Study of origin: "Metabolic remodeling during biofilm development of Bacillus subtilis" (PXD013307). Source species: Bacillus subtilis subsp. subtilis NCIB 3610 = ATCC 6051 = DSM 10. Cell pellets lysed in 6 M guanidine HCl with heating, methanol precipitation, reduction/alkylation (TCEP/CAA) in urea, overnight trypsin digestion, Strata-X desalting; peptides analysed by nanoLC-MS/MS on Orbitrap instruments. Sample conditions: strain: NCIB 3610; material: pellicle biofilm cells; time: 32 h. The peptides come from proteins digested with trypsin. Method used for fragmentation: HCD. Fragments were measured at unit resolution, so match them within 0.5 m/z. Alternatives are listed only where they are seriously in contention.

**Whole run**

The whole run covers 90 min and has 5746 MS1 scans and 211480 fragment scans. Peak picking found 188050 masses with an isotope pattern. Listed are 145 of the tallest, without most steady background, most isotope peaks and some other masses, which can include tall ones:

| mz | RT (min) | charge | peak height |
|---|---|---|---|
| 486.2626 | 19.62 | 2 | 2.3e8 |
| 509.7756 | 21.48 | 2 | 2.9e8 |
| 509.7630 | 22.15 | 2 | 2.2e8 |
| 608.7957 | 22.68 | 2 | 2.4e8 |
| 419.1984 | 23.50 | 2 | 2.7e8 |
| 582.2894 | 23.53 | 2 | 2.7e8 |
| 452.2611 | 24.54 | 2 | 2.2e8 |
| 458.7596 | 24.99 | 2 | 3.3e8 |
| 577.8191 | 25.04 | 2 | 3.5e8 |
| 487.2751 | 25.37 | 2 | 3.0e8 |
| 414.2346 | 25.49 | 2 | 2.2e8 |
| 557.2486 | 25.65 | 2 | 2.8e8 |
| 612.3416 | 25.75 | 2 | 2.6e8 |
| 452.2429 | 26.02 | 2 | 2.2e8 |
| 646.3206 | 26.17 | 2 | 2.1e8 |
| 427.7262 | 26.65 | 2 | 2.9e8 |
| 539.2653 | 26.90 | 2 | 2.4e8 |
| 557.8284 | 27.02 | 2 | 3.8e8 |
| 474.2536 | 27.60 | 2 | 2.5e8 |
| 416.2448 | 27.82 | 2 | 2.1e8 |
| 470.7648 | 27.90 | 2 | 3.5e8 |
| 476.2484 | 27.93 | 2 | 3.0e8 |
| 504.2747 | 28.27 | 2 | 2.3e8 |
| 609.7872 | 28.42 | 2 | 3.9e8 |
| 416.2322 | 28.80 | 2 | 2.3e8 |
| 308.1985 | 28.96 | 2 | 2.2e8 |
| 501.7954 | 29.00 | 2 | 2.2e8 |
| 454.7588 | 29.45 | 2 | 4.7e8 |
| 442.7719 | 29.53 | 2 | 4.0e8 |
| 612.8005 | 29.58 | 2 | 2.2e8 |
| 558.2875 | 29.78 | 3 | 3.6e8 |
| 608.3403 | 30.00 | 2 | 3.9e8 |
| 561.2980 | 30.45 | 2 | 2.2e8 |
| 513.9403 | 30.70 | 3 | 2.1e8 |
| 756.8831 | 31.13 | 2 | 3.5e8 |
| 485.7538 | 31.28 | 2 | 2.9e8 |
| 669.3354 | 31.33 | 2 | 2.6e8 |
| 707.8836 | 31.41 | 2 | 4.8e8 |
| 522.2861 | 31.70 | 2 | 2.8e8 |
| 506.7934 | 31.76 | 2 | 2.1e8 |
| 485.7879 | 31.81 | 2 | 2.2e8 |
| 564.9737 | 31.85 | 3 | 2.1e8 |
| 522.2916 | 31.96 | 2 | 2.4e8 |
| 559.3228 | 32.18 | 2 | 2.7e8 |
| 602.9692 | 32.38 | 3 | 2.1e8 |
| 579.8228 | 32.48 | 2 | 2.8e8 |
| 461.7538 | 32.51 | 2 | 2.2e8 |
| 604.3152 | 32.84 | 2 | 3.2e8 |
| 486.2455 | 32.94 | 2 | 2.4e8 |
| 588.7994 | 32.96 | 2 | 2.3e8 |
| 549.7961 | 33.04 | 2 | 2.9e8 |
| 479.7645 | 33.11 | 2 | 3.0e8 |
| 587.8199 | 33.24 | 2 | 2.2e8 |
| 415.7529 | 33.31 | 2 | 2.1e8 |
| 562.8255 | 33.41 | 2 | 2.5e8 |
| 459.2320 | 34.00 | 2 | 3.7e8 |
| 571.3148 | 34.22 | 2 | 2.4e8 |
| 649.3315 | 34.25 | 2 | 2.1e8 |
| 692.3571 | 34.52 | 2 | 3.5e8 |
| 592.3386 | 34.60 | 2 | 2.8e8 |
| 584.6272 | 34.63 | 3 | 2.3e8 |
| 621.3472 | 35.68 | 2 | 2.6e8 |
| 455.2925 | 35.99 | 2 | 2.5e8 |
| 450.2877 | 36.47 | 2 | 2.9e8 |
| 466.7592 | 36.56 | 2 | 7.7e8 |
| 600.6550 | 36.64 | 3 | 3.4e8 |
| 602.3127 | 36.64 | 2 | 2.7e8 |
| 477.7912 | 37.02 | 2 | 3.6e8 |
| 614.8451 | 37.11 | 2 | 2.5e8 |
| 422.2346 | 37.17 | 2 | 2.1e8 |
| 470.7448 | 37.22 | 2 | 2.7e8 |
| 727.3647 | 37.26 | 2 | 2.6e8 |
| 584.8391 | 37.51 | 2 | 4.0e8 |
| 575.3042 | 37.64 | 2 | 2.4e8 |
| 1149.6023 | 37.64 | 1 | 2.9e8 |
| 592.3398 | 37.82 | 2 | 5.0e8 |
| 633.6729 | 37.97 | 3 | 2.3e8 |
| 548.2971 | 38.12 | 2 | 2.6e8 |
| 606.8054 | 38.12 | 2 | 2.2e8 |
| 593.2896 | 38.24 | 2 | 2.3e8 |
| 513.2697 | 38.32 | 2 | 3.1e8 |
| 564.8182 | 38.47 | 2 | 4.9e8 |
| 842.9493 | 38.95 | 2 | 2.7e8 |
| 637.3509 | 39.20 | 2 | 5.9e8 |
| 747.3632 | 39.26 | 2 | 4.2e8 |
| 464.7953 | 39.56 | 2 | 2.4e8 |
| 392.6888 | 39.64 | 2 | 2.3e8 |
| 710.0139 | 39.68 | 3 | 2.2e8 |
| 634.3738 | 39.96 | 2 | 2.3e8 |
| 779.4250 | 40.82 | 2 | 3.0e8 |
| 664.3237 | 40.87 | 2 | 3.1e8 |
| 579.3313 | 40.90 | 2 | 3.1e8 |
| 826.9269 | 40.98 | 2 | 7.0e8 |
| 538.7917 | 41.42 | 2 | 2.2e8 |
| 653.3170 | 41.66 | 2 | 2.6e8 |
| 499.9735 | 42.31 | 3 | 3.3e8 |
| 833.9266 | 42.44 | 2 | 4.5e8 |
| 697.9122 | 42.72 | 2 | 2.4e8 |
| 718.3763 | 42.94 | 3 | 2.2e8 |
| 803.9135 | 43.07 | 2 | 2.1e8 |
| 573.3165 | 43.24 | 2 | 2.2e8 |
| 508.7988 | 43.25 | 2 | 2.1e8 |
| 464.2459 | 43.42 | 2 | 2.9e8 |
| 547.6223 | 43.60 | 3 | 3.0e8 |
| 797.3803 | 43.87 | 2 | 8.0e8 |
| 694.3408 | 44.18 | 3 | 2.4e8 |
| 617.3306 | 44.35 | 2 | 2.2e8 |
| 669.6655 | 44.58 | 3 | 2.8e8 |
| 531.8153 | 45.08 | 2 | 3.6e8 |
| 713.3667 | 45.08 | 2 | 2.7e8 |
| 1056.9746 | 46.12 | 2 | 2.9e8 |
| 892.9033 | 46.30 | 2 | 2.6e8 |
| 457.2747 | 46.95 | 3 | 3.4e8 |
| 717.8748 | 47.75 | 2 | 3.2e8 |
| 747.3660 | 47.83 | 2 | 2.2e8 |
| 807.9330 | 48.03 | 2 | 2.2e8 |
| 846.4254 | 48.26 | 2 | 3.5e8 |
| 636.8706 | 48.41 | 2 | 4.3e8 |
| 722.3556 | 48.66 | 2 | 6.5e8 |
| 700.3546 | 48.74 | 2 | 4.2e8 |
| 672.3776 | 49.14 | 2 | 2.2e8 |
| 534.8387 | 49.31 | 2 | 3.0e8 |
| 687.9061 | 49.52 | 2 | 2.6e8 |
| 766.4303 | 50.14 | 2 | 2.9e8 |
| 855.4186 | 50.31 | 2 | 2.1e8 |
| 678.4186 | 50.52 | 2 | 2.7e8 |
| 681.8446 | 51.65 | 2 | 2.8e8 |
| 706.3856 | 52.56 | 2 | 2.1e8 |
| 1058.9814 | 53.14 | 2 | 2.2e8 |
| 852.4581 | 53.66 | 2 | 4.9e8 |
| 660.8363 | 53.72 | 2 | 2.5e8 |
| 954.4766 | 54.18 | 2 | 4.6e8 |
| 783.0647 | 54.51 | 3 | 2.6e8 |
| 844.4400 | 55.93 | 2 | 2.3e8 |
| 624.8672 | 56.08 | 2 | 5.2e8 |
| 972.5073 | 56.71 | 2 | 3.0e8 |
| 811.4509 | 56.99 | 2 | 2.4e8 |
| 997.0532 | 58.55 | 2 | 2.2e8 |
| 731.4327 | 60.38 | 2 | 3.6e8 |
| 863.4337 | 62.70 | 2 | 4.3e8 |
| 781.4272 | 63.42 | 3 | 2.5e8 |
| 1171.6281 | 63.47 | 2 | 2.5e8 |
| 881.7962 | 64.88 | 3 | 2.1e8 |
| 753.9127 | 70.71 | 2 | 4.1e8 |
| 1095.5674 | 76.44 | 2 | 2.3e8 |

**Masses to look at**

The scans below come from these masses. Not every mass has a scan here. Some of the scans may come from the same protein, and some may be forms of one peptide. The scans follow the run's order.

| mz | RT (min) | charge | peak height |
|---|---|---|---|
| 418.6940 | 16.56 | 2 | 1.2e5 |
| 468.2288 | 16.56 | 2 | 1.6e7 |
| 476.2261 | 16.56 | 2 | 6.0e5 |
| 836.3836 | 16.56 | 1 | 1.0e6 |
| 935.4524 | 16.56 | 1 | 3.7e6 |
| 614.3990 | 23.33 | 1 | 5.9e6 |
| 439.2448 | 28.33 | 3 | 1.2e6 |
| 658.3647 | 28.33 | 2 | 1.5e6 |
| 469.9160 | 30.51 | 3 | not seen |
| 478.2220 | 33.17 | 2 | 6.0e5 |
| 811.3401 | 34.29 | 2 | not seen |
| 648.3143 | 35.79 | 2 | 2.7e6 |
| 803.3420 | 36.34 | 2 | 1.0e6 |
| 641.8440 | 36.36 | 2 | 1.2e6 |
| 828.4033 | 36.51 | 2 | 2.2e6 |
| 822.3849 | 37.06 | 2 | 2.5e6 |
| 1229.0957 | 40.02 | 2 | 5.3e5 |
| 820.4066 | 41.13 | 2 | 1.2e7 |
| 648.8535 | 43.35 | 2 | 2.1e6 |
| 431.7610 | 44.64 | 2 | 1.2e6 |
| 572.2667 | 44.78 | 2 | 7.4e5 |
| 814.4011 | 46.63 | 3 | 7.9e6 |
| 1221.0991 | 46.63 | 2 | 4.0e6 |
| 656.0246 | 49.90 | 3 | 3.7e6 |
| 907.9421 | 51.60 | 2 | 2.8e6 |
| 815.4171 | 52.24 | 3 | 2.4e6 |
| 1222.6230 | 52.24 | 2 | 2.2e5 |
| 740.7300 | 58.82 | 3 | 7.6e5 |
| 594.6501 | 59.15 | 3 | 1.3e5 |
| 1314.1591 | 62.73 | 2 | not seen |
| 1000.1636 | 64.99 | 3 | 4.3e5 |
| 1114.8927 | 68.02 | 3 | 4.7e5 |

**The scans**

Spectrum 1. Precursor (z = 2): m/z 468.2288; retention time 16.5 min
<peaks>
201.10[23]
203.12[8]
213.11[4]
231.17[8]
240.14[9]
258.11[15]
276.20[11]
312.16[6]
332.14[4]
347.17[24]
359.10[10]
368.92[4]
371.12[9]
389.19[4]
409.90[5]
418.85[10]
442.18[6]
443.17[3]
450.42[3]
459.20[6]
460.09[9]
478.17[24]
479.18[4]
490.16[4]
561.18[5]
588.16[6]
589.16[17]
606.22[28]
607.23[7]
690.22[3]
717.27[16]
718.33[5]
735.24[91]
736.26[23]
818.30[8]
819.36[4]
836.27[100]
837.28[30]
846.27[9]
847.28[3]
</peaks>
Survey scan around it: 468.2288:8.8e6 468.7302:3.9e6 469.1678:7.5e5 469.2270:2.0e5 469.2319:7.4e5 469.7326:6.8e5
Fragment matches:
276.20	y_2 +EK
347.17	y_3 +A
478.17	y_4 +M
606.22	y_5 +Q
735.24	y_6 +E
836.27	y_7 +T
418.85	y_7++
201.10	b_2 +VT
589.16	b_5 +EQM
258.11	y_2-H2O
588.16	y_5-H2O
717.27	y_6-H2O
359.10	y_6-H2O++
818.30	y_7-H2O
312.16	b_3-H2O
561.18	a_5
459.20	precursor-H2O++
479.18	y_4 isotope
607.23	y_5 isotope
736.26	y_6 isotope
837.28	y_7 isotope
Call: VTEQMAEK
Reliability: 99%
From: Nucleoside diphosphate kinase (ndk, P31103)

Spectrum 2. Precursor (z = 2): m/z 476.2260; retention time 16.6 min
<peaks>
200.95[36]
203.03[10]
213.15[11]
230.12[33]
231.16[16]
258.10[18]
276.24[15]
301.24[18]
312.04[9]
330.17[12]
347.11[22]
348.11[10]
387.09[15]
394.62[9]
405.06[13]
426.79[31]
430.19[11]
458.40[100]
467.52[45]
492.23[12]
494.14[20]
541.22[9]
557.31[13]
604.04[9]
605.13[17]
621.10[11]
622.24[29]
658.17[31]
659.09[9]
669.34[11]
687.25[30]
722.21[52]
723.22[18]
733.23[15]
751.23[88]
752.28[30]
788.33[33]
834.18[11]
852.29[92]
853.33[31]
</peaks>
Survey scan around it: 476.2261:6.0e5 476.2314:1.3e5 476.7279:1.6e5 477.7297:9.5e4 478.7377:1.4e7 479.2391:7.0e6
Against scan 1, this peptide measures about 15.99 Da heavier. Recurring here: scan 1's b_2 and y_3. Shifted by that mass: that scan's b_5 to 605.13, y_4 to 494.14, y_5 to 622.24, y_6 to 751.23, y_7 to 852.29.
Fragment matches:
347.11	y_3 +AEK
494.14	y_4 +M(ox)
622.24	y_5 +Q
751.23	y_6 +E
852.29	y_7 +T
426.79	y_7++
200.95	b_2 +VT
330.17	b_3 +E
605.13	b_5 +QM(ox)
258.10	y_2-H2O
733.23	y_6-H2O
312.04	b_3-H2O
658.17	b_6-H2O
430.19	a_4
467.52	precursor-H2O++
659.09	b_6-H2O isotope
752.28	y_6 isotope
853.33	y_7 isotope
Call: VTEQM(ox)AEK
Reliability: 99%
From: Nucleoside diphosphate kinase (ndk, P31103)

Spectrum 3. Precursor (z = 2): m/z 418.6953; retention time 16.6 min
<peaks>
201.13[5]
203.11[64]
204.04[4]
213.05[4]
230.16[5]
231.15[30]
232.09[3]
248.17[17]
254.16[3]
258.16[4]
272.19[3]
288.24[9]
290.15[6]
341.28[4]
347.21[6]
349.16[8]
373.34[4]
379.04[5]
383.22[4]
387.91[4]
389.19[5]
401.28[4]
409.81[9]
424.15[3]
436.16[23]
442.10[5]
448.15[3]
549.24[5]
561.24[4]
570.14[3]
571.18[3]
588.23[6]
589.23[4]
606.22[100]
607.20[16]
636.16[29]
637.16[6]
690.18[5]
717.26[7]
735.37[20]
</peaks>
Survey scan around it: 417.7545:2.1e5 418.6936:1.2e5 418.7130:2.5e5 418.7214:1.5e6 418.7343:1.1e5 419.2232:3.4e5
Relative to scan 1, this peptide measures about 99.07 Da lighter. The two peak together, so the shorter may have broken off the longer in the ion source. Shared peaks include that scan's y_3, y_5 and y_6.
Fragment matches:
347.21	y_3 +AEK
606.22	y_5 +QM
735.37	y_6 +E
231.15	b_2 +TE
561.24	b_5 +QMA
258.16	y_2-H2O
588.23	y_5-H2O
717.26	y_6-H2O
213.05	b_2-H2O
341.28	b_3-H2O
203.11	a_2
409.81	precursor-H2O++
607.20	y_5 isotope
Call: TEQMAEK
Reliability: 99%
From: Nucleoside diphosphate kinase (ndk, P31103)

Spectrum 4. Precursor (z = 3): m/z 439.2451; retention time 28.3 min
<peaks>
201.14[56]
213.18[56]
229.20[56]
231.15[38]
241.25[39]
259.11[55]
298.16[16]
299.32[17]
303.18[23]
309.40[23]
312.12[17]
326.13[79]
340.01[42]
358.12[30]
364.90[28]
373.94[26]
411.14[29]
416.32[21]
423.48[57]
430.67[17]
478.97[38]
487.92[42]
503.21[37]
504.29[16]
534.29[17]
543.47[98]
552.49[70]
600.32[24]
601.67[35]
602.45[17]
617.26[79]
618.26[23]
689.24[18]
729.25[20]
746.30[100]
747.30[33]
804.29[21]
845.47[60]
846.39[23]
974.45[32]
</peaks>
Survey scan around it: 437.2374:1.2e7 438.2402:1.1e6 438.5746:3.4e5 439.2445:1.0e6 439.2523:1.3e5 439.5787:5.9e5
Fragment matches:
303.18	y_2 +KR
416.32	y_3 +L
503.21	y_4 +S
617.26	y_5 +N
309.40	y_5++
746.30	y_6 +E
373.94	y_6++
845.47	y_7 +V
423.48	y_7++
974.45	y_8 +E
487.92	y_8++
552.49	y_9++ +E
601.67	y_10++ +V
213.18	b_2 +IV
504.29	y_4 isotope
618.26	y_5 isotope
747.30	y_6 isotope
846.39	y_7 isotope
Call: IVEEVENSLKR
Reliability: 99%
From: Aldo-keto reductase YhdN (yhdN, P80874)

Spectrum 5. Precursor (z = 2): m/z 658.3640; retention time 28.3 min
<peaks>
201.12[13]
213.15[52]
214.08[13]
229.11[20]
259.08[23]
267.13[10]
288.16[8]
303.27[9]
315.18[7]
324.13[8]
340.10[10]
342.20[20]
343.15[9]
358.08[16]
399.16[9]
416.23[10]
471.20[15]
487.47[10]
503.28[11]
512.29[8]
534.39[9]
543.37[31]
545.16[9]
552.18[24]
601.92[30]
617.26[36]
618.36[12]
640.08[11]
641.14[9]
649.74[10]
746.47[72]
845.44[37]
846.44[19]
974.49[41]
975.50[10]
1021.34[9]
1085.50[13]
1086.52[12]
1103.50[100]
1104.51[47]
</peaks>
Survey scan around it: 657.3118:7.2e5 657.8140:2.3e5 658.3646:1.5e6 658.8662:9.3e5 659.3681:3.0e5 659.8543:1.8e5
The same neutral mass as scan 4, at another charge and at about the same time. Recurring here: scan 4's y_2, y_3, y_4, y_5, y_6, y_7, y_8 and y_10++.
Fragment matches:
303.27	y_2 +KR
416.23	y_3 +L
503.28	y_4 +S
617.26	y_5 +N
746.47	y_6 +E
845.44	y_7 +V
974.49	y_8 +E
1103.50	y_9 +E
601.92	y_10++ +V
213.15	b_2 +IV
342.20	b_3 +E
471.20	b_4 +E
399.16	y_3-NH3
1085.50	y_9-H2O
543.37	y_9-H2O++
324.13	b_3-H2O
552.18	b_5-H2O or y_9++
618.36	y_5 isotope
846.44	y_7 isotope
975.50	y_8 isotope
1104.51	y_9 isotope
Call: IVEEVENSLKR
Reliability: 99%
From: Aldo-keto reductase YhdN (yhdN, P80874)

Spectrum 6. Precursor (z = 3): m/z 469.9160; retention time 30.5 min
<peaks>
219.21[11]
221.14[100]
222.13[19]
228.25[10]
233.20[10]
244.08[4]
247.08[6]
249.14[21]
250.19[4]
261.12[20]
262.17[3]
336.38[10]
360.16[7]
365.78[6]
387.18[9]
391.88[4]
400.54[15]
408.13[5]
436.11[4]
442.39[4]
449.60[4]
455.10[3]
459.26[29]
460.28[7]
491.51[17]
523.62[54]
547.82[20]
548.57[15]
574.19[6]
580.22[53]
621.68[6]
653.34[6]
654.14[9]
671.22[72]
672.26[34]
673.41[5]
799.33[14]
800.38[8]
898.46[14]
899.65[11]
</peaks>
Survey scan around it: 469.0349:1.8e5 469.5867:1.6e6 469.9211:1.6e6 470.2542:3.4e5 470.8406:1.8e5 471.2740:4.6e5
Fragment matches:
400.54	y_7++
523.62	y_9++ +M(ox)V
580.22	y_10++ +I
654.14	y_11++ +F
249.14	b_2 +TF
391.88	y_7-H2O++
221.14	a_2
Call: TFIM(ox)VKPDGVQ(deam)R
Reliability: 25%
Other candidates: TFIM(ox)VKPDGVQR selected as M+1 [15%]
From: Nucleoside diphosphate kinase (ndk, P31103), if the peptide is right

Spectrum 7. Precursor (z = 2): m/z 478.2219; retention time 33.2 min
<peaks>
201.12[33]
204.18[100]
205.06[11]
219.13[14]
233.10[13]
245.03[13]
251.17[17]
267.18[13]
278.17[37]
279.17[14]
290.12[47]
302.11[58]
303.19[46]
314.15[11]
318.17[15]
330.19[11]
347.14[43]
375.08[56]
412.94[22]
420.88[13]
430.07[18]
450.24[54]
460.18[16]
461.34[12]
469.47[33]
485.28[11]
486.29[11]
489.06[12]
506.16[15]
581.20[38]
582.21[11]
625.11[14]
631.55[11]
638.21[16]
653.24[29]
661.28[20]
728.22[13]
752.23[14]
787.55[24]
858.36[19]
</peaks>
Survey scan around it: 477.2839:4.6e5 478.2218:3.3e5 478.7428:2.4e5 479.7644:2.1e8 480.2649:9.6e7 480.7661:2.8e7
Fragment matches:
204.18	y_2 +GK
450.24	y_4 +FV
581.20	y_5 +M
638.21	y_6 +G
318.17	b_3 +GD(-h2o)Y
375.08	b_4 +G
506.16	b_5 +M
653.24	b_6 +F
752.23	b_7 +V
290.12	a_3
469.47	precursor-H2O++
582.21	y_5 isotope
Call: GD(-h2o)YGMFVGK
Reliability: 85%
From: Nucleoside diphosphate kinase (ndk, P31103)

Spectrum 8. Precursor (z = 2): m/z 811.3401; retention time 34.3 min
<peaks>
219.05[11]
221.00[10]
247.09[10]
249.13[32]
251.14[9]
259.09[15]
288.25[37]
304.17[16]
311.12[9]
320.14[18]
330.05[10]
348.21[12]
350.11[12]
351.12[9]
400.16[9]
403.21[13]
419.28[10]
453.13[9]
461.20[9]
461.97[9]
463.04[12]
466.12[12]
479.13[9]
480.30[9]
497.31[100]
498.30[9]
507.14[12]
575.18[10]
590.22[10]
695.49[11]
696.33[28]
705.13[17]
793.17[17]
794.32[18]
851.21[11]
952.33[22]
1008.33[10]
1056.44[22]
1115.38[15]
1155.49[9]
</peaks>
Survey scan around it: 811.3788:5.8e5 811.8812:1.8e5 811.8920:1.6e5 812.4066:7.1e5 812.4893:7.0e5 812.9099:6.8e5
Fragment matches:
288.25	y_2 +LR
403.21	y_3 +D
575.18	y_5 +GD
851.21	y_7 +FE
952.33	y_8 +T
1115.38	y_9 +Y
249.13	b_2 +M(ox)T
507.14	b_4 +EE
221.00	a_2
350.11	a_3
479.13	a_4
Call: M(ox)TEEYTFEGDDLR
Reliability: 99%
From: Aldo-keto reductase YhdN (yhdN, P80874)

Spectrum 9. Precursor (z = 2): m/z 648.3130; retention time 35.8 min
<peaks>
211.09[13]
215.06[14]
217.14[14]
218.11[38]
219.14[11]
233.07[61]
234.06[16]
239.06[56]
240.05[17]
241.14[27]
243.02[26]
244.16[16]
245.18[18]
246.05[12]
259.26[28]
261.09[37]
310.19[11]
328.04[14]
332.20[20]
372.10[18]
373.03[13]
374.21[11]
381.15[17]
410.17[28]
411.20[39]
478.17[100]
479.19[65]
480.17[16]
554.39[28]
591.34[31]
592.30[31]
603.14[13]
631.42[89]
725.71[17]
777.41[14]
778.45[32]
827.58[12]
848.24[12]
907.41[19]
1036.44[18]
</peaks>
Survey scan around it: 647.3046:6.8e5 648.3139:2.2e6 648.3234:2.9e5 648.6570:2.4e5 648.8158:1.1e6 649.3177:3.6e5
Fragment matches:
218.11	y_2 +AK
381.15	y_3 +Y
478.17	y_4 +P
591.34	y_5 +L
777.41	y_7 +SV
261.09	b_2 +EM
243.02	b_2-H2O
372.10	b_3-H2O
233.07	a_2
Call: EMEESVLPYAK
Reliability: 99%
From: Aldo-keto reductase YhdN (yhdN, P80874)

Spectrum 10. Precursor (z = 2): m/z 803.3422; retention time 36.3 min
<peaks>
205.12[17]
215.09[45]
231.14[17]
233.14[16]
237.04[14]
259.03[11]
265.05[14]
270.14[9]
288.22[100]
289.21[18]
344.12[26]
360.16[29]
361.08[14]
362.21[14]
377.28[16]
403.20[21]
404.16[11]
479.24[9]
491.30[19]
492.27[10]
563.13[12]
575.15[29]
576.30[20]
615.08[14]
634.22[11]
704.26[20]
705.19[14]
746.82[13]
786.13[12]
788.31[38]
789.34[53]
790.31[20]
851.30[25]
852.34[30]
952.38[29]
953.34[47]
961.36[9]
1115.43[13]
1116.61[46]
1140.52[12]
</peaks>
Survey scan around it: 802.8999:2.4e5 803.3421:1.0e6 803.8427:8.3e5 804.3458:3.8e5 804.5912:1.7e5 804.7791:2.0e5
Relative to scan 8, this peptide measures about 16.00 Da lighter. The peaks in common include that scan's y_2, y_3, y_5, y_7, y_8 and y_9. Shifted by that mass: scan 8's b_2 to 233.14.
Fragment matches:
288.22	y_2 +LR
403.20	y_3 +D
575.15	y_5 +GD
704.26	y_6 +E
851.30	y_7 +F
952.38	y_8 +T
1115.43	y_9 +Y
233.14	b_2 +MT
270.14	y_2-H2O
215.09	b_2-H2O
344.12	b_3-H2O
205.12	a_2
Call: MTEEYTFEGDDLR
Reliability: 99%
From: Aldo-keto reductase YhdN (yhdN, P80874)

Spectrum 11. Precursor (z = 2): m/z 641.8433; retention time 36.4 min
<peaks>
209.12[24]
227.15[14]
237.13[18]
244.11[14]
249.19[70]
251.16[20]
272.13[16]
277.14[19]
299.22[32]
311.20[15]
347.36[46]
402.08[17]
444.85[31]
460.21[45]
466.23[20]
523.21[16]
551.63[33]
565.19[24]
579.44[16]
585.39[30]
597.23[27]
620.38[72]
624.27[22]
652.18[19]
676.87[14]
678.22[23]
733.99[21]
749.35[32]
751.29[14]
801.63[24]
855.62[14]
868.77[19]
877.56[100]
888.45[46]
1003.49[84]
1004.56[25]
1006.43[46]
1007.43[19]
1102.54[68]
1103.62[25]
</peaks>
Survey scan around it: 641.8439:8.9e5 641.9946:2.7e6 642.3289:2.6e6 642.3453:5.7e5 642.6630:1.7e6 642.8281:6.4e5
Fragment matches:
466.23	y_3 +QYR
565.19	y_4 +V
678.22	y_5 +L
749.35	y_6 +A
877.56	y_7 +Q
1006.43	y_8 +E
277.14	b_2 +YI
249.19	a_2
1007.43	y_8 isotope
Call: YIEQALVQYR
Reliability: 99%
From: Response regulator aspartate phosphatase E (rapE, P45943)

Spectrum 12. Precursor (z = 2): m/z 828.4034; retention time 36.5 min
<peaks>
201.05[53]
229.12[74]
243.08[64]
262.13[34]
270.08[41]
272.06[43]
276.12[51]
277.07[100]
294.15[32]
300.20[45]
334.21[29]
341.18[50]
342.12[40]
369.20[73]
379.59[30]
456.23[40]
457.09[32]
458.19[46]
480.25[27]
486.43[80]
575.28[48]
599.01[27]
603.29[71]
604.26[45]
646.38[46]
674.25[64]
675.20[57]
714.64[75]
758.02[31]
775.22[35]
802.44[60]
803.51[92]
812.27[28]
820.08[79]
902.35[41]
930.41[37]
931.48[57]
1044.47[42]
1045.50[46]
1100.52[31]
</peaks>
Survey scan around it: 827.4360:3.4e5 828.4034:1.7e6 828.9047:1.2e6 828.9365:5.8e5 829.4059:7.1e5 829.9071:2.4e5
Fragment matches:
294.15	y_2 +QF
270.08	b_2 +RL
369.20	b_3 +V
456.23	b_4 +S
603.29	b_5 +F
674.25	b_6 +A
802.44	b_7 +Q
930.41	b_8 +Q
1044.47	b_9 +N
276.12	y_2-H2O
334.21	y_3-NH3
341.18	a_3
646.38	a_6
Call: RLVSFAQQNM(ox)GGGQF
Reliability: 99%
From: Small, acid-soluble spore protein A (sspA, P04831)

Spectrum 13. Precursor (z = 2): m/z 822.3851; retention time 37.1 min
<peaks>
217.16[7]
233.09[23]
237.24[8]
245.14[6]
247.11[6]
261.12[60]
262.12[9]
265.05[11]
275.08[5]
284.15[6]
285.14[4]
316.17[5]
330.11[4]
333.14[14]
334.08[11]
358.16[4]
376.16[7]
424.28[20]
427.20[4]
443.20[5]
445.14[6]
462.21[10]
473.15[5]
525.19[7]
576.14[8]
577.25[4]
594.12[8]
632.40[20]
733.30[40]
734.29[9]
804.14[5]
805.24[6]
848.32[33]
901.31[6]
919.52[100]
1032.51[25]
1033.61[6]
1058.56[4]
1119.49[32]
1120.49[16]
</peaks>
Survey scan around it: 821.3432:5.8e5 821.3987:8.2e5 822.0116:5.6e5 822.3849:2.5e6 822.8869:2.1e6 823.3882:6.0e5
Fragment matches:
333.14	y_3 +ASR
462.21	y_4 +E
632.40	y_6 +GI
733.30	y_7 +T
848.32	y_8 +D
919.52	y_9 +A
1032.51	y_10 +I
1119.49	y_11 +S
261.12	b_2 +ME
424.28	b_3 +Y
525.19	b_4 +T
245.14	y_2-NH3
316.17	y_3-NH3
445.14	y_4-NH3
901.31	y_9-H2O
594.12	b_5-H2O
233.09	a_2
734.29	y_7 isotope
1033.61	y_10 isotope
1120.49	y_11 isotope
Call: MEYTSIADTGIEASR
Reliability: 99%
From: Aldo-keto reductase YhdN (yhdN, P80874)

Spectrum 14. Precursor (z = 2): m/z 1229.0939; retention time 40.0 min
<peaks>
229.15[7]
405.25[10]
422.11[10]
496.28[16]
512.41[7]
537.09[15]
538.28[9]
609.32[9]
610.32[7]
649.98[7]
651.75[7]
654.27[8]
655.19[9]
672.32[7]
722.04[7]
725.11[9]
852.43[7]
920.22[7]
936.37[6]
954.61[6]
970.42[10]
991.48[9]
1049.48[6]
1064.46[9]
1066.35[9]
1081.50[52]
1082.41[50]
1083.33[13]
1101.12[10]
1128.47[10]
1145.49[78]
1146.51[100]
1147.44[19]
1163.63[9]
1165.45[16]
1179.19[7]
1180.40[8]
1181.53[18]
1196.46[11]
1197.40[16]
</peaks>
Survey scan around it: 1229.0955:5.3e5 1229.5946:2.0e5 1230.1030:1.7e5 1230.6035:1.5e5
Fragment matches:
422.11	y_3 +QM(ox)K
537.09	y_4 +D
920.22	y_8
991.48	y_9 +A
1145.49	y_11 +PG
672.32	b_7
405.25	y_3-NH3
1128.47	y_11-NH3
654.27	b_7-H2O
655.19	b_7-NH3
970.42	b_10-NH3
1196.46	b_12-NH3
Call: ANNNSGNSNNLLVPGAAQAIDQM(ox)K
Reliability: 90%
From: Small, acid-soluble spore protein A (sspA, P04831)

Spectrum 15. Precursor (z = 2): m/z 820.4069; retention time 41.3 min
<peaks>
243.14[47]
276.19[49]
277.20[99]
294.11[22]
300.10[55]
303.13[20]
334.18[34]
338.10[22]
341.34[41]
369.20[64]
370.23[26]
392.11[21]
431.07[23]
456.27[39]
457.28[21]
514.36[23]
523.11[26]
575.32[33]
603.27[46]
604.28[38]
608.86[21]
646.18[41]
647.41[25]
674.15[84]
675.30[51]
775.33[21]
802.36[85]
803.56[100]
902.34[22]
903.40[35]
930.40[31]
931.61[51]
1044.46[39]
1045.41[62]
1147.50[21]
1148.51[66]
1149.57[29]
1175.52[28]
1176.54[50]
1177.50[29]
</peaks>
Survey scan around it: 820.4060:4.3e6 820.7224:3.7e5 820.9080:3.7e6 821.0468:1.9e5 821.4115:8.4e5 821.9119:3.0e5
Against scan 12, this peptide measures about 15.99 Da lighter. Shared peaks include that scan's b_3, b_4, b_5, b_7, b_8, b_9 and y_2.
Fragment matches:
294.11	y_2 +QF
369.20	b_3 +RLV
456.27	b_4 +S
603.27	b_5 +F
802.36	b_7 +AQ
930.40	b_8 +Q
1044.46	b_9 +N
1175.52	b_10 +M
575.32	a_5
1147.50	a_10
Call: RLVSFAQQNMGGGQF
Reliability: 99%
From: Small, acid-soluble spore protein A (sspA, P04831)

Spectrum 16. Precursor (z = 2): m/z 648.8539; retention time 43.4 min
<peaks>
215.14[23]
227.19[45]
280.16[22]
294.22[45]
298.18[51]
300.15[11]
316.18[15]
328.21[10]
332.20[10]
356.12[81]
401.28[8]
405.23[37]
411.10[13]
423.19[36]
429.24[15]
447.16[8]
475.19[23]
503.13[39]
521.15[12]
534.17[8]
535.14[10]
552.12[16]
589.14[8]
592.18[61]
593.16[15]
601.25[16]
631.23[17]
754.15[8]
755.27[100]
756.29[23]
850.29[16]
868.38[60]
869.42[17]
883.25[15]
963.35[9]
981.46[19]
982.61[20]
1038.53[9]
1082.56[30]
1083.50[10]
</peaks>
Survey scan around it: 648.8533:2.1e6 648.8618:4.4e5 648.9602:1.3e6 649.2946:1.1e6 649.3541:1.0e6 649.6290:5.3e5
Fragment matches:
535.14	y_4
592.18	y_5 +G
755.27	y_6 +Y
868.38	y_7 +L
981.46	y_8 +L
1082.56	y_9 +T
215.14	b_2 +IT
316.18	b_3 +T
429.24	b_4 +L
298.18	b_3-H2O
411.10	b_4-H2O
401.28	a_4
593.16	y_5 isotope
756.29	y_6 isotope
869.42	y_7 isotope
1083.50	y_9 isotope
Call: ITTLLYGSLC(cam)R
Reliability: 99%
From: Aldo-keto reductase YhdN (yhdN, P80874)

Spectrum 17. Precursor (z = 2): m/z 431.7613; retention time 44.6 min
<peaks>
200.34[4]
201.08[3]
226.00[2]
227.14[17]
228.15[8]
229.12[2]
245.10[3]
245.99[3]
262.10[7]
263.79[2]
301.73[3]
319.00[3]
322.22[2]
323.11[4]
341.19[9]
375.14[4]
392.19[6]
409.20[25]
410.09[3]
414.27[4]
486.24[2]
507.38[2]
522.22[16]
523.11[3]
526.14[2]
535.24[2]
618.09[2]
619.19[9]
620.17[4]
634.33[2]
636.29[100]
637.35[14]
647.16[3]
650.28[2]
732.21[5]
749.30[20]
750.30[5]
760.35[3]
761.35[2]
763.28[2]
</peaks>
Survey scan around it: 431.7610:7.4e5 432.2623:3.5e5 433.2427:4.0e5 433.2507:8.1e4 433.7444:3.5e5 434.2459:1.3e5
Fragment matches:
262.10	y_2 +SR
409.20	y_3 +F
522.22	y_4 +I
636.29	y_5 +N
749.30	y_6 +L
375.14	y_6++
227.14	b_2 +LL
341.19	b_3 +N
245.10	y_2-NH3
392.19	y_3-NH3
619.19	y_5-NH3
323.11	b_3-H2O
410.09	y_3 isotope
523.11	y_4 isotope
620.17	y_5-NH3 isotope
637.35	y_5 isotope
750.30	y_6 isotope
Call: LLNIFSR
Reliability: 90%
Other candidates: LLNLFSR [5%]
From: Response regulator aspartate phosphatase E (rapE, P45943)

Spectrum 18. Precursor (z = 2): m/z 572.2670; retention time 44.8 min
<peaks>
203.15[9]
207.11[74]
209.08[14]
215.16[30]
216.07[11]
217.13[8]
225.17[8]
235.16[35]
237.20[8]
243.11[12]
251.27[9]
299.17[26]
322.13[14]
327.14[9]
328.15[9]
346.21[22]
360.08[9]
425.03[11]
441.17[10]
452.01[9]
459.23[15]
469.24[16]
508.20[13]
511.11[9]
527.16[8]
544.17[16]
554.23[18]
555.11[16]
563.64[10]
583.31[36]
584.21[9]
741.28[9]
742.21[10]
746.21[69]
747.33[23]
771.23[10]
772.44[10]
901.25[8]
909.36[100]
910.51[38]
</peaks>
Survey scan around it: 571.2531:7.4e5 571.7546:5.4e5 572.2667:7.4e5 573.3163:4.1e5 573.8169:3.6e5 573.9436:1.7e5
Fragment matches:
322.13	y_2 +FR
469.24	y_3 +F
583.31	y_4 +N
746.21	y_5 +Y
909.36	y_6 +Y
235.16	b_2 +AY
207.11	a_2
584.21	y_4 isotope
747.33	y_5 isotope
910.51	y_6 isotope
Call: AYYYNFFR
Reliability: 99%
From: Response regulator aspartate phosphatase E (rapE, P45943)

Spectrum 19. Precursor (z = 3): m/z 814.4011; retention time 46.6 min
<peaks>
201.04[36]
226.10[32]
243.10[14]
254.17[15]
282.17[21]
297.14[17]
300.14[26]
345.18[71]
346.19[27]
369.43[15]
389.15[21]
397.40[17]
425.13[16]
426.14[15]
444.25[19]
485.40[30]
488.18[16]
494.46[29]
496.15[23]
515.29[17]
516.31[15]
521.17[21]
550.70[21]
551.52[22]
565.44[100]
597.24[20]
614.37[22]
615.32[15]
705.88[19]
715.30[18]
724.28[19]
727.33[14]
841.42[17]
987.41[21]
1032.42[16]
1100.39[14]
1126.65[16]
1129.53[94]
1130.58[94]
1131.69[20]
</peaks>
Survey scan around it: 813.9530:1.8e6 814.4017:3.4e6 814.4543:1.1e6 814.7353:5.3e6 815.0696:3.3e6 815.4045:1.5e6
Fragment matches:
521.17	y_4
488.18	y_9++
1032.42	y_10 +G
1129.53	y_11 +P
565.44	y_11++
300.14	b_3 +ANN
987.41	b_10
1100.39	b_11 +L
389.15	y_3-NH3
282.17	b_3-H2O
Call: ANNNSGNSNNLLVPGAAQAIDQMK
Reliability: 90%
From: Small, acid-soluble spore protein A (sspA, P04831)

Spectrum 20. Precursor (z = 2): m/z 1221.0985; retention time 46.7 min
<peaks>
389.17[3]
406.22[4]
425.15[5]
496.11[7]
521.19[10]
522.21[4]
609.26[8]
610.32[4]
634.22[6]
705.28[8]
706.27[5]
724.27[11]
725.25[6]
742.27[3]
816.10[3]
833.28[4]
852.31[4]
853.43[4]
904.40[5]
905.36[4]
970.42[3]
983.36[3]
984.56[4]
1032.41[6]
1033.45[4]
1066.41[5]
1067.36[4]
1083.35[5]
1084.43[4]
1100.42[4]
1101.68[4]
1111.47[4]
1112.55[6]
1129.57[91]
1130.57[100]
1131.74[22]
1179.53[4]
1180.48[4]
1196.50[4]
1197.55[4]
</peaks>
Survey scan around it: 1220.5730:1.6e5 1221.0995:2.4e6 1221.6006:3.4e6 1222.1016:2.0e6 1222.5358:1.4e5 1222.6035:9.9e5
Same neutral mass as scan 19, at another charge and at about the same time. Recurring here: that scan's b_11, y_4, y_10 and y_11.
Fragment matches:
406.22	y_3 +QMK
521.19	y_4 +D
634.22	y_5 +I
705.28	y_6 +A
833.28	y_7 +Q
904.40	y_8 +A
1032.41	y_10 +GA
1129.57	y_11 +P
1100.42	b_11
389.17	y_3-NH3
1111.47	y_11-H2O
1112.55	y_11-NH3
742.27	b_8-NH3
970.42	b_10-NH3
1083.35	b_11-NH3
1196.50	b_12-NH3
522.21	y_4 isotope
1033.45	y_10 isotope
1084.43	b_11-NH3 isotope
1197.55	b_12-NH3 isotope
Call: ANNNSGNSNNLLVPGAAQAIDQMK
Reliability: 90%
From: Small, acid-soluble spore protein A (sspA, P04831)

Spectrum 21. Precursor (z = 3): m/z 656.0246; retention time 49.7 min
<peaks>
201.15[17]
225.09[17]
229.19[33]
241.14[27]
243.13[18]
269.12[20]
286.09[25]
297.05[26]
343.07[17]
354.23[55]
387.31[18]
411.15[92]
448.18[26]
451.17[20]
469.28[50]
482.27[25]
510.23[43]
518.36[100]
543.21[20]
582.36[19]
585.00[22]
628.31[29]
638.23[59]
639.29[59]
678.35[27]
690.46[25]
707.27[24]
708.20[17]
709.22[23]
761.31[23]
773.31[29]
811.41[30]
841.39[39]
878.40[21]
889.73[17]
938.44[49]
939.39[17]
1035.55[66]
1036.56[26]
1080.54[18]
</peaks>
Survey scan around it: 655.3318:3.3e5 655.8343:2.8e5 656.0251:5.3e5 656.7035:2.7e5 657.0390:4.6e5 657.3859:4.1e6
Fragment matches:
451.17	y_3 +FER
678.35	y_5 +NL
841.39	y_6 +Y
938.44	y_7 +P
1035.55	y_8 +P
518.36	y_8++
582.36	y_9++ +Q
690.46	b_7
286.09	y_2-H2O or b_6-H2O++
939.39	y_7 isotope
1036.56	y_8 isotope
Call: AVAPLHTIQPPYNLFER
Reliability: 90%
From: Aldo-keto reductase YhdN (yhdN, P80874)

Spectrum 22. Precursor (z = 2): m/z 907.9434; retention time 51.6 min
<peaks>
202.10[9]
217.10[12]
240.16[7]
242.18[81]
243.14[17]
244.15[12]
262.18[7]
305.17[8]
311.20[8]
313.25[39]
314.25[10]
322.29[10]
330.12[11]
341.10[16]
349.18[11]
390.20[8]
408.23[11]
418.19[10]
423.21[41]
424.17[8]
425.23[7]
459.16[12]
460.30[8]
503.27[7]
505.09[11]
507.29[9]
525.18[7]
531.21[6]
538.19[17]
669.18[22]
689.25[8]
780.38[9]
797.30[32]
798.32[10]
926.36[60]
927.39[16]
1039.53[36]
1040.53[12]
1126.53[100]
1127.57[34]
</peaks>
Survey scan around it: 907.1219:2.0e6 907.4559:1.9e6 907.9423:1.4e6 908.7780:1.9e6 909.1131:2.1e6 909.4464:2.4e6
Fragment matches:
322.29	y_2 +FR
423.21	y_3 +T
538.19	y_4 +D
669.18	y_5 +M
797.30	y_6 +Q
926.36	y_7 +E
1039.53	y_8 +I
1126.53	y_9 +S
242.18	b_3 +AIG
341.10	b_4 +V
689.25	b_7 +SNF
305.17	y_2-NH3
780.38	y_6-NH3
525.18	b_6-NH3
313.25	a_4
424.17	y_3 isotope
798.32	y_6 isotope
927.39	y_7 isotope
1040.53	y_8 isotope
1127.57	y_9 isotope
Call: AIGVSNFSIEQMDTFR
Reliability: 99%
From: Aldo-keto reductase YhdN (yhdN, P80874)

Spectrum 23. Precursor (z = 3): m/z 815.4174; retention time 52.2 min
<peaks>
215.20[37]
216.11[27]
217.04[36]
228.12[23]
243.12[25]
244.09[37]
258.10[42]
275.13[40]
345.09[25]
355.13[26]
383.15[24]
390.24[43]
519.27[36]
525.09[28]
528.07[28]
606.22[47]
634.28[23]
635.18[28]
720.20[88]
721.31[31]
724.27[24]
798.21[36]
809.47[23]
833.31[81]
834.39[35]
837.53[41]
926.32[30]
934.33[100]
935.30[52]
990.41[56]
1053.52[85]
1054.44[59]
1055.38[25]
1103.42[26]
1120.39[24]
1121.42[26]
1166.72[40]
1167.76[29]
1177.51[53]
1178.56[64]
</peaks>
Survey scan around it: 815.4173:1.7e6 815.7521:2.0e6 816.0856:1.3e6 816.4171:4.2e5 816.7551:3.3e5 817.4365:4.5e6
Fragment matches:
275.13	y_2 +QK
390.24	y_3 +D
519.27	y_4 +E
606.22	y_5 +S
720.20	y_6 +N
833.31	y_7 +L
934.33	y_8 +T
1120.39	y_9 +W
1177.51	y_10 +G
724.27	b_7
837.53	b_8 +L
1053.52	b_10 +SE
1166.72	b_11 +I
634.28	b_12++ +T
1103.42	y_9-NH3
635.18	b_6-H2O
383.15	a_4
721.31	y_6 isotope
834.39	y_7 isotope
935.30	y_8 isotope
1054.44	b_10 isotope
1167.76	b_11 isotope
Call: KPGQLEALSEITGWTLNSEDQK
Reliability: 99%
From: Aldo-keto reductase YhdN (yhdN, P80874)

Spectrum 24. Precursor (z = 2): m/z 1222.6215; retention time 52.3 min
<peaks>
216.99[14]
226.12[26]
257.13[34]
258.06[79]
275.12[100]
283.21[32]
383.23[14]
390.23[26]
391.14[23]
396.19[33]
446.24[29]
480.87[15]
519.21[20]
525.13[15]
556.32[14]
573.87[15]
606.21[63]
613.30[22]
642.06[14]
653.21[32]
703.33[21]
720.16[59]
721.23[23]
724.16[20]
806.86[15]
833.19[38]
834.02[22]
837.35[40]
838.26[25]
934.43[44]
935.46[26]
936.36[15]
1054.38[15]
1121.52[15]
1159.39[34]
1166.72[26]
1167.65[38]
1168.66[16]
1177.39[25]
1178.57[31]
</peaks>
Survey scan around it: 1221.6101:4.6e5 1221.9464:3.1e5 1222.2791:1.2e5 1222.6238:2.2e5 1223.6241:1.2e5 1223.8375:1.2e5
The same neutral mass as scan 23, at another charge and at about the same time. Recurring here: scan 23's y_2, y_3, y_4, y_5, y_6, y_7, y_8 and y_10.
Fragment matches:
275.12	y_2 +QK
390.23	y_3 +D
519.21	y_4 +E
606.21	y_5 +S
720.16	y_6 +N
833.19	y_7 +L
934.43	y_8 +T
1177.39	y_10 +GW
226.12	b_2 +KP
283.21	b_3 +G
653.21	b_6 +QLE
724.16	b_7 +A
837.35	b_8 +L
1166.72	b_11 +SEI
257.13	y_2-H2O
703.33	y_6-NH3
383.23	a_4
721.23	y_6 isotope
834.02	y_7 isotope
838.26	b_8 isotope
935.46	y_8 isotope
Call: KPGQLEALSEITGWTLNSEDQK
Reliability: 99%
From: Aldo-keto reductase YhdN (yhdN, P80874)

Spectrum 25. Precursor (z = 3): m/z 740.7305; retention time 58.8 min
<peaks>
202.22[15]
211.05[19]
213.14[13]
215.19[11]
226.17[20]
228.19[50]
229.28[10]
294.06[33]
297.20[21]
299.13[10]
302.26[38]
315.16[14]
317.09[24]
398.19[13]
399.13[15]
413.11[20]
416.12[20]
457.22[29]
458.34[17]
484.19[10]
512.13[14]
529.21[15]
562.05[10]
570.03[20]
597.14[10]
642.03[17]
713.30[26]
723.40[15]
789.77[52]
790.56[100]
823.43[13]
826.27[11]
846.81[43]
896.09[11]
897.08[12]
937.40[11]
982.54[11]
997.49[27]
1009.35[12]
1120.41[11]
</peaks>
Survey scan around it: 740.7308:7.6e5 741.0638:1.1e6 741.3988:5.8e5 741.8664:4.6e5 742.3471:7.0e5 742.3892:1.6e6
Fragment matches:
294.06	y_2 +FK
457.22	y_3 +Y
982.54	y_8
642.03	y_10++ +YH
789.77	y_13++ +PQA
846.81	y_14++ +L
896.09	y_15++ +V
997.49	y_17++ +SD
228.19	b_2 +IN
315.16	b_3 +S
529.21	b_5 +DV
826.27	b_15++
211.05	b_2-NH3
297.20	b_3-H2O
413.11	b_4-NH3
512.13	b_5-NH3
Call: INSDVLPQAYHDLALIYFK
Reliability: 99%
From: Response regulator aspartate phosphatase E (rapE, P45943)

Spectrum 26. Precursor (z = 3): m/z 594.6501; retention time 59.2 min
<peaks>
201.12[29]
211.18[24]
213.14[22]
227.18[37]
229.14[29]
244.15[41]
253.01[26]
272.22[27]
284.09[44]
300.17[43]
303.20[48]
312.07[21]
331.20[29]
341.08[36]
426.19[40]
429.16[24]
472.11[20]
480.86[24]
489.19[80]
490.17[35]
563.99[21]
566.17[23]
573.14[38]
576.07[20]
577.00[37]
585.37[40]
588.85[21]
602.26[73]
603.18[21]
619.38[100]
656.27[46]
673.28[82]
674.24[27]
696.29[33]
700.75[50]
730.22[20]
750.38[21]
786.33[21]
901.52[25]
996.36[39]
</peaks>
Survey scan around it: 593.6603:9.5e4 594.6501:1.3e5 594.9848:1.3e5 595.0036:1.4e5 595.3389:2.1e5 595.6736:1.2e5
Fragment matches:
303.20	y_3 +GAR
489.19	y_4 +W
602.26	y_5 +L
673.28	y_6 +A
786.33	y_7 +I
901.52	y_8 +D
563.99	y_11++ +PGA
300.17	b_2 +WI
656.27	b_5 +LDQ
996.36	b_9
229.14	y_2-NH3
472.11	y_4-NH3
588.85	precursor-H2O+++
490.17	y_4 isotope
603.18	y_5 isotope
674.24	y_6 isotope
Call: WILDQPGADIALWGAR
Reliability: 99%
From: Aldo-keto reductase YhdN (yhdN, P80874)

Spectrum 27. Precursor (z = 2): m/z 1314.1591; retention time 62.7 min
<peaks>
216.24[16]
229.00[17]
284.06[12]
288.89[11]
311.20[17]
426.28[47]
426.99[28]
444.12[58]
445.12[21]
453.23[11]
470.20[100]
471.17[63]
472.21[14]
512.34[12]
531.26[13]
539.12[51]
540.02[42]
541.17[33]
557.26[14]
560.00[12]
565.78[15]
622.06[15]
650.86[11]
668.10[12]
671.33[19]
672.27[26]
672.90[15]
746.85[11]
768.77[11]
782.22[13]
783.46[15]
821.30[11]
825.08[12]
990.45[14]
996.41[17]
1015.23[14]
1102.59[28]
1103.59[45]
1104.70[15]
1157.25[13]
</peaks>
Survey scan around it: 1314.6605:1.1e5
Fragment matches:
470.20	y_4
672.27	y_6 +MA
1102.59	y_10
229.00	b_2 +DI
444.12	b_4 +NT
557.26	b_5 +I
453.23	y_4-NH3
426.28	b_4-H2O
539.12	b_5-H2O
782.22	b_7-NH3
996.41	b_9-H2O
445.12	b_4 isotope
Call: DINTILENTISDPVGPEFMAPPTR
Reliability: 90%
From: Aldo-keto reductase YhdN (yhdN, P80874)

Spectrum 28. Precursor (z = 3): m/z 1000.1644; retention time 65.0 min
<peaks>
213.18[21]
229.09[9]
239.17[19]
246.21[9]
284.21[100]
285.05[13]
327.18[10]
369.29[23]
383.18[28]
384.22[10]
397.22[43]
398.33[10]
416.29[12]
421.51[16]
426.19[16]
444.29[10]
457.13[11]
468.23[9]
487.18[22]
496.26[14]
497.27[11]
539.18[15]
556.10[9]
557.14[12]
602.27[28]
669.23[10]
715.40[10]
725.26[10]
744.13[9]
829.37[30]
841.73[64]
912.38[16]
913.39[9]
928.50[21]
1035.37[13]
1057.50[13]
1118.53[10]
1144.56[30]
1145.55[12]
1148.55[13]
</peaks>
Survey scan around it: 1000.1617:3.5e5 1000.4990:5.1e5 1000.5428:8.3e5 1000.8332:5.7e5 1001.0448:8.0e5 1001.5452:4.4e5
Against scan 27, this peptide measures about 371.17 Da heavier. The peaks in common include scan 27's b_2, b_4 and b_5. Shifted by that mass: that scan's y_4 to 841.73 (y_7 here).
Fragment matches:
744.13	y_6
841.73	y_7 +P
912.38	y_8 +A
229.09	b_2 +DI
444.29	b_4 +NT
557.14	b_5 +I
426.19	b_4-H2O
539.18	b_5-H2O
Call: DINTILENTISDPVGPEFMAPPTREEI
Reliability: 90%
From: Aldo-keto reductase YhdN (yhdN, P80874)

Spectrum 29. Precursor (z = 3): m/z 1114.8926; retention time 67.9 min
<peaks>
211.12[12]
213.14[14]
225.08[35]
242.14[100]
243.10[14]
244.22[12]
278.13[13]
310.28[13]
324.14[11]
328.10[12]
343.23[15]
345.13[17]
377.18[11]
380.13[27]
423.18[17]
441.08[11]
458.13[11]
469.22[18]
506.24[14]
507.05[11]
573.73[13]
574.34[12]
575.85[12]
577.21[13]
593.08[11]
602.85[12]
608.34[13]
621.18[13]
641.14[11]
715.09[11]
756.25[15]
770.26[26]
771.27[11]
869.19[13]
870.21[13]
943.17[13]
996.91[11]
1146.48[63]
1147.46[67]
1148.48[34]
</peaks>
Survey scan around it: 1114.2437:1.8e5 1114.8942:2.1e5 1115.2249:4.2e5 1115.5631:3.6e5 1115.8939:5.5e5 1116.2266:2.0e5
Fragment matches:
278.13	y_2 +MK
377.18	y_3 +V
506.24	y_4 +E
577.21	y_5 +A
1146.48	y_10
573.73	y_10++
242.14	b_2 +LQ
343.23	b_3 +T
458.13	b_4 +D
621.18	b_5 +Y
1147.46	b_19++
225.08	b_2-NH3
441.08	b_4-NH3
Call: LQTDYIDLYQVHWPDPLVPIEETAEVMK
Reliability: 90%
From: Aldo-keto reductase YhdN (yhdN, P80874)

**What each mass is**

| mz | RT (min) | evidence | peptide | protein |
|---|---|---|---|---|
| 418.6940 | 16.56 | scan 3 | TEQMAEK | ndk |
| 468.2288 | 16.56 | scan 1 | VTEQMAEK | ndk |
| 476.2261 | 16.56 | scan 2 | VTEQM(ox)AEK | ndk |
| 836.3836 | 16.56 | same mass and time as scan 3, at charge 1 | TEQMAEK | ndk |
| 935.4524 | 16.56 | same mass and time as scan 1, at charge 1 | VTEQMAEK | ndk |
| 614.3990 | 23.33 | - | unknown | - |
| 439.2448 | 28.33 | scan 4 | IVEEVENSLKR | yhdN |
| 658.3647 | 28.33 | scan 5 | IVEEVENSLKR | yhdN |
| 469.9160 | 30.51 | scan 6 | TFIM(ox)VKPDGVQ(deam)R (only a guess) | ndk, if the peptide is right |
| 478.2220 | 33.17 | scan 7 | GD(-h2o)YGMFVGK | ndk |
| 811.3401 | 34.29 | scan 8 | M(ox)TEEYTFEGDDLR | yhdN |
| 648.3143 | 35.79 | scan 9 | EMEESVLPYAK | yhdN |
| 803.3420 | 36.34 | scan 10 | MTEEYTFEGDDLR | yhdN |
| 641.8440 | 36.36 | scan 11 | YIEQALVQYR | rapE |
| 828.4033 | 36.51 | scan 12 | RLVSFAQQNM(ox)GGGQF | sspA |
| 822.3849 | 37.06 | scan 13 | MEYTSIADTGIEASR | yhdN |
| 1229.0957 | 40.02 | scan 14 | ANNNSGNSNNLLVPGAAQAIDQM(ox)K | sspA |
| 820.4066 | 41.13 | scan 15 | RLVSFAQQNMGGGQF | sspA |
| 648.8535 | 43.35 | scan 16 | ITTLLYGSLC(cam)R | yhdN |
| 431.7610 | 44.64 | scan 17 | LLNIFSR | rapE |
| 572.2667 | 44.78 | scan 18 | AYYYNFFR | rapE |
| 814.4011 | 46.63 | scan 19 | ANNNSGNSNNLLVPGAAQAIDQMK | sspA |
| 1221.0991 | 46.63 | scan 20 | ANNNSGNSNNLLVPGAAQAIDQMK | sspA |
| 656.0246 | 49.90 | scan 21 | AVAPLHTIQPPYNLFER | yhdN |
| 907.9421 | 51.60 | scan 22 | AIGVSNFSIEQMDTFR | yhdN |
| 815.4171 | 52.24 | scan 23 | KPGQLEALSEITGWTLNSEDQK | yhdN |
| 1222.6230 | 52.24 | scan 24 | KPGQLEALSEITGWTLNSEDQK | yhdN |
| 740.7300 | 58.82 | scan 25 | INSDVLPQAYHDLALIYFK | rapE |
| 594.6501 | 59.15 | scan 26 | WILDQPGADIALWGAR | yhdN |
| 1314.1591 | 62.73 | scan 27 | DINTILENTISDPVGPEFMAPPTR | yhdN |
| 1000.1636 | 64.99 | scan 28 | DINTILENTISDPVGPEFMAPPTREEI | yhdN |
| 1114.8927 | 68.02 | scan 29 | LQTDYIDLYQVHWPDPLVPIEETAEVMK | yhdN |

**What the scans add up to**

- Scans 1, 2, 3 and 7: 3 peptides of Nucleoside diphosphate kinase (ndk, P31103). These scans cover residues 41-48 and 104-112 of its 149 residues. Scan 6 may belong here too.
- Scans 4, 5, 8, 9, 10, 13, 16, 21, 22, 23, 24, 26, 27, 28 and 29: 12 peptides of Aldo-keto reductase YhdN (yhdN, P80874). These scans cover residues 1-15, 103-141, 151-194, 198-208, 215-227 and 267-331 of its 331 residues.
- Scans 11, 17, 18 and 25: 4 peptides of Response regulator aspartate phosphatase E (rapE, P45943). These scans cover residues 95-102, 241-250, 252-270 and 316-322 of its 375 residues.
- Scans 12, 14, 15, 19 and 20: 2 peptides of Small, acid-soluble spore protein A (sspA, P04831). These scans cover residues 2-25 and 55-69 of its 69 residues.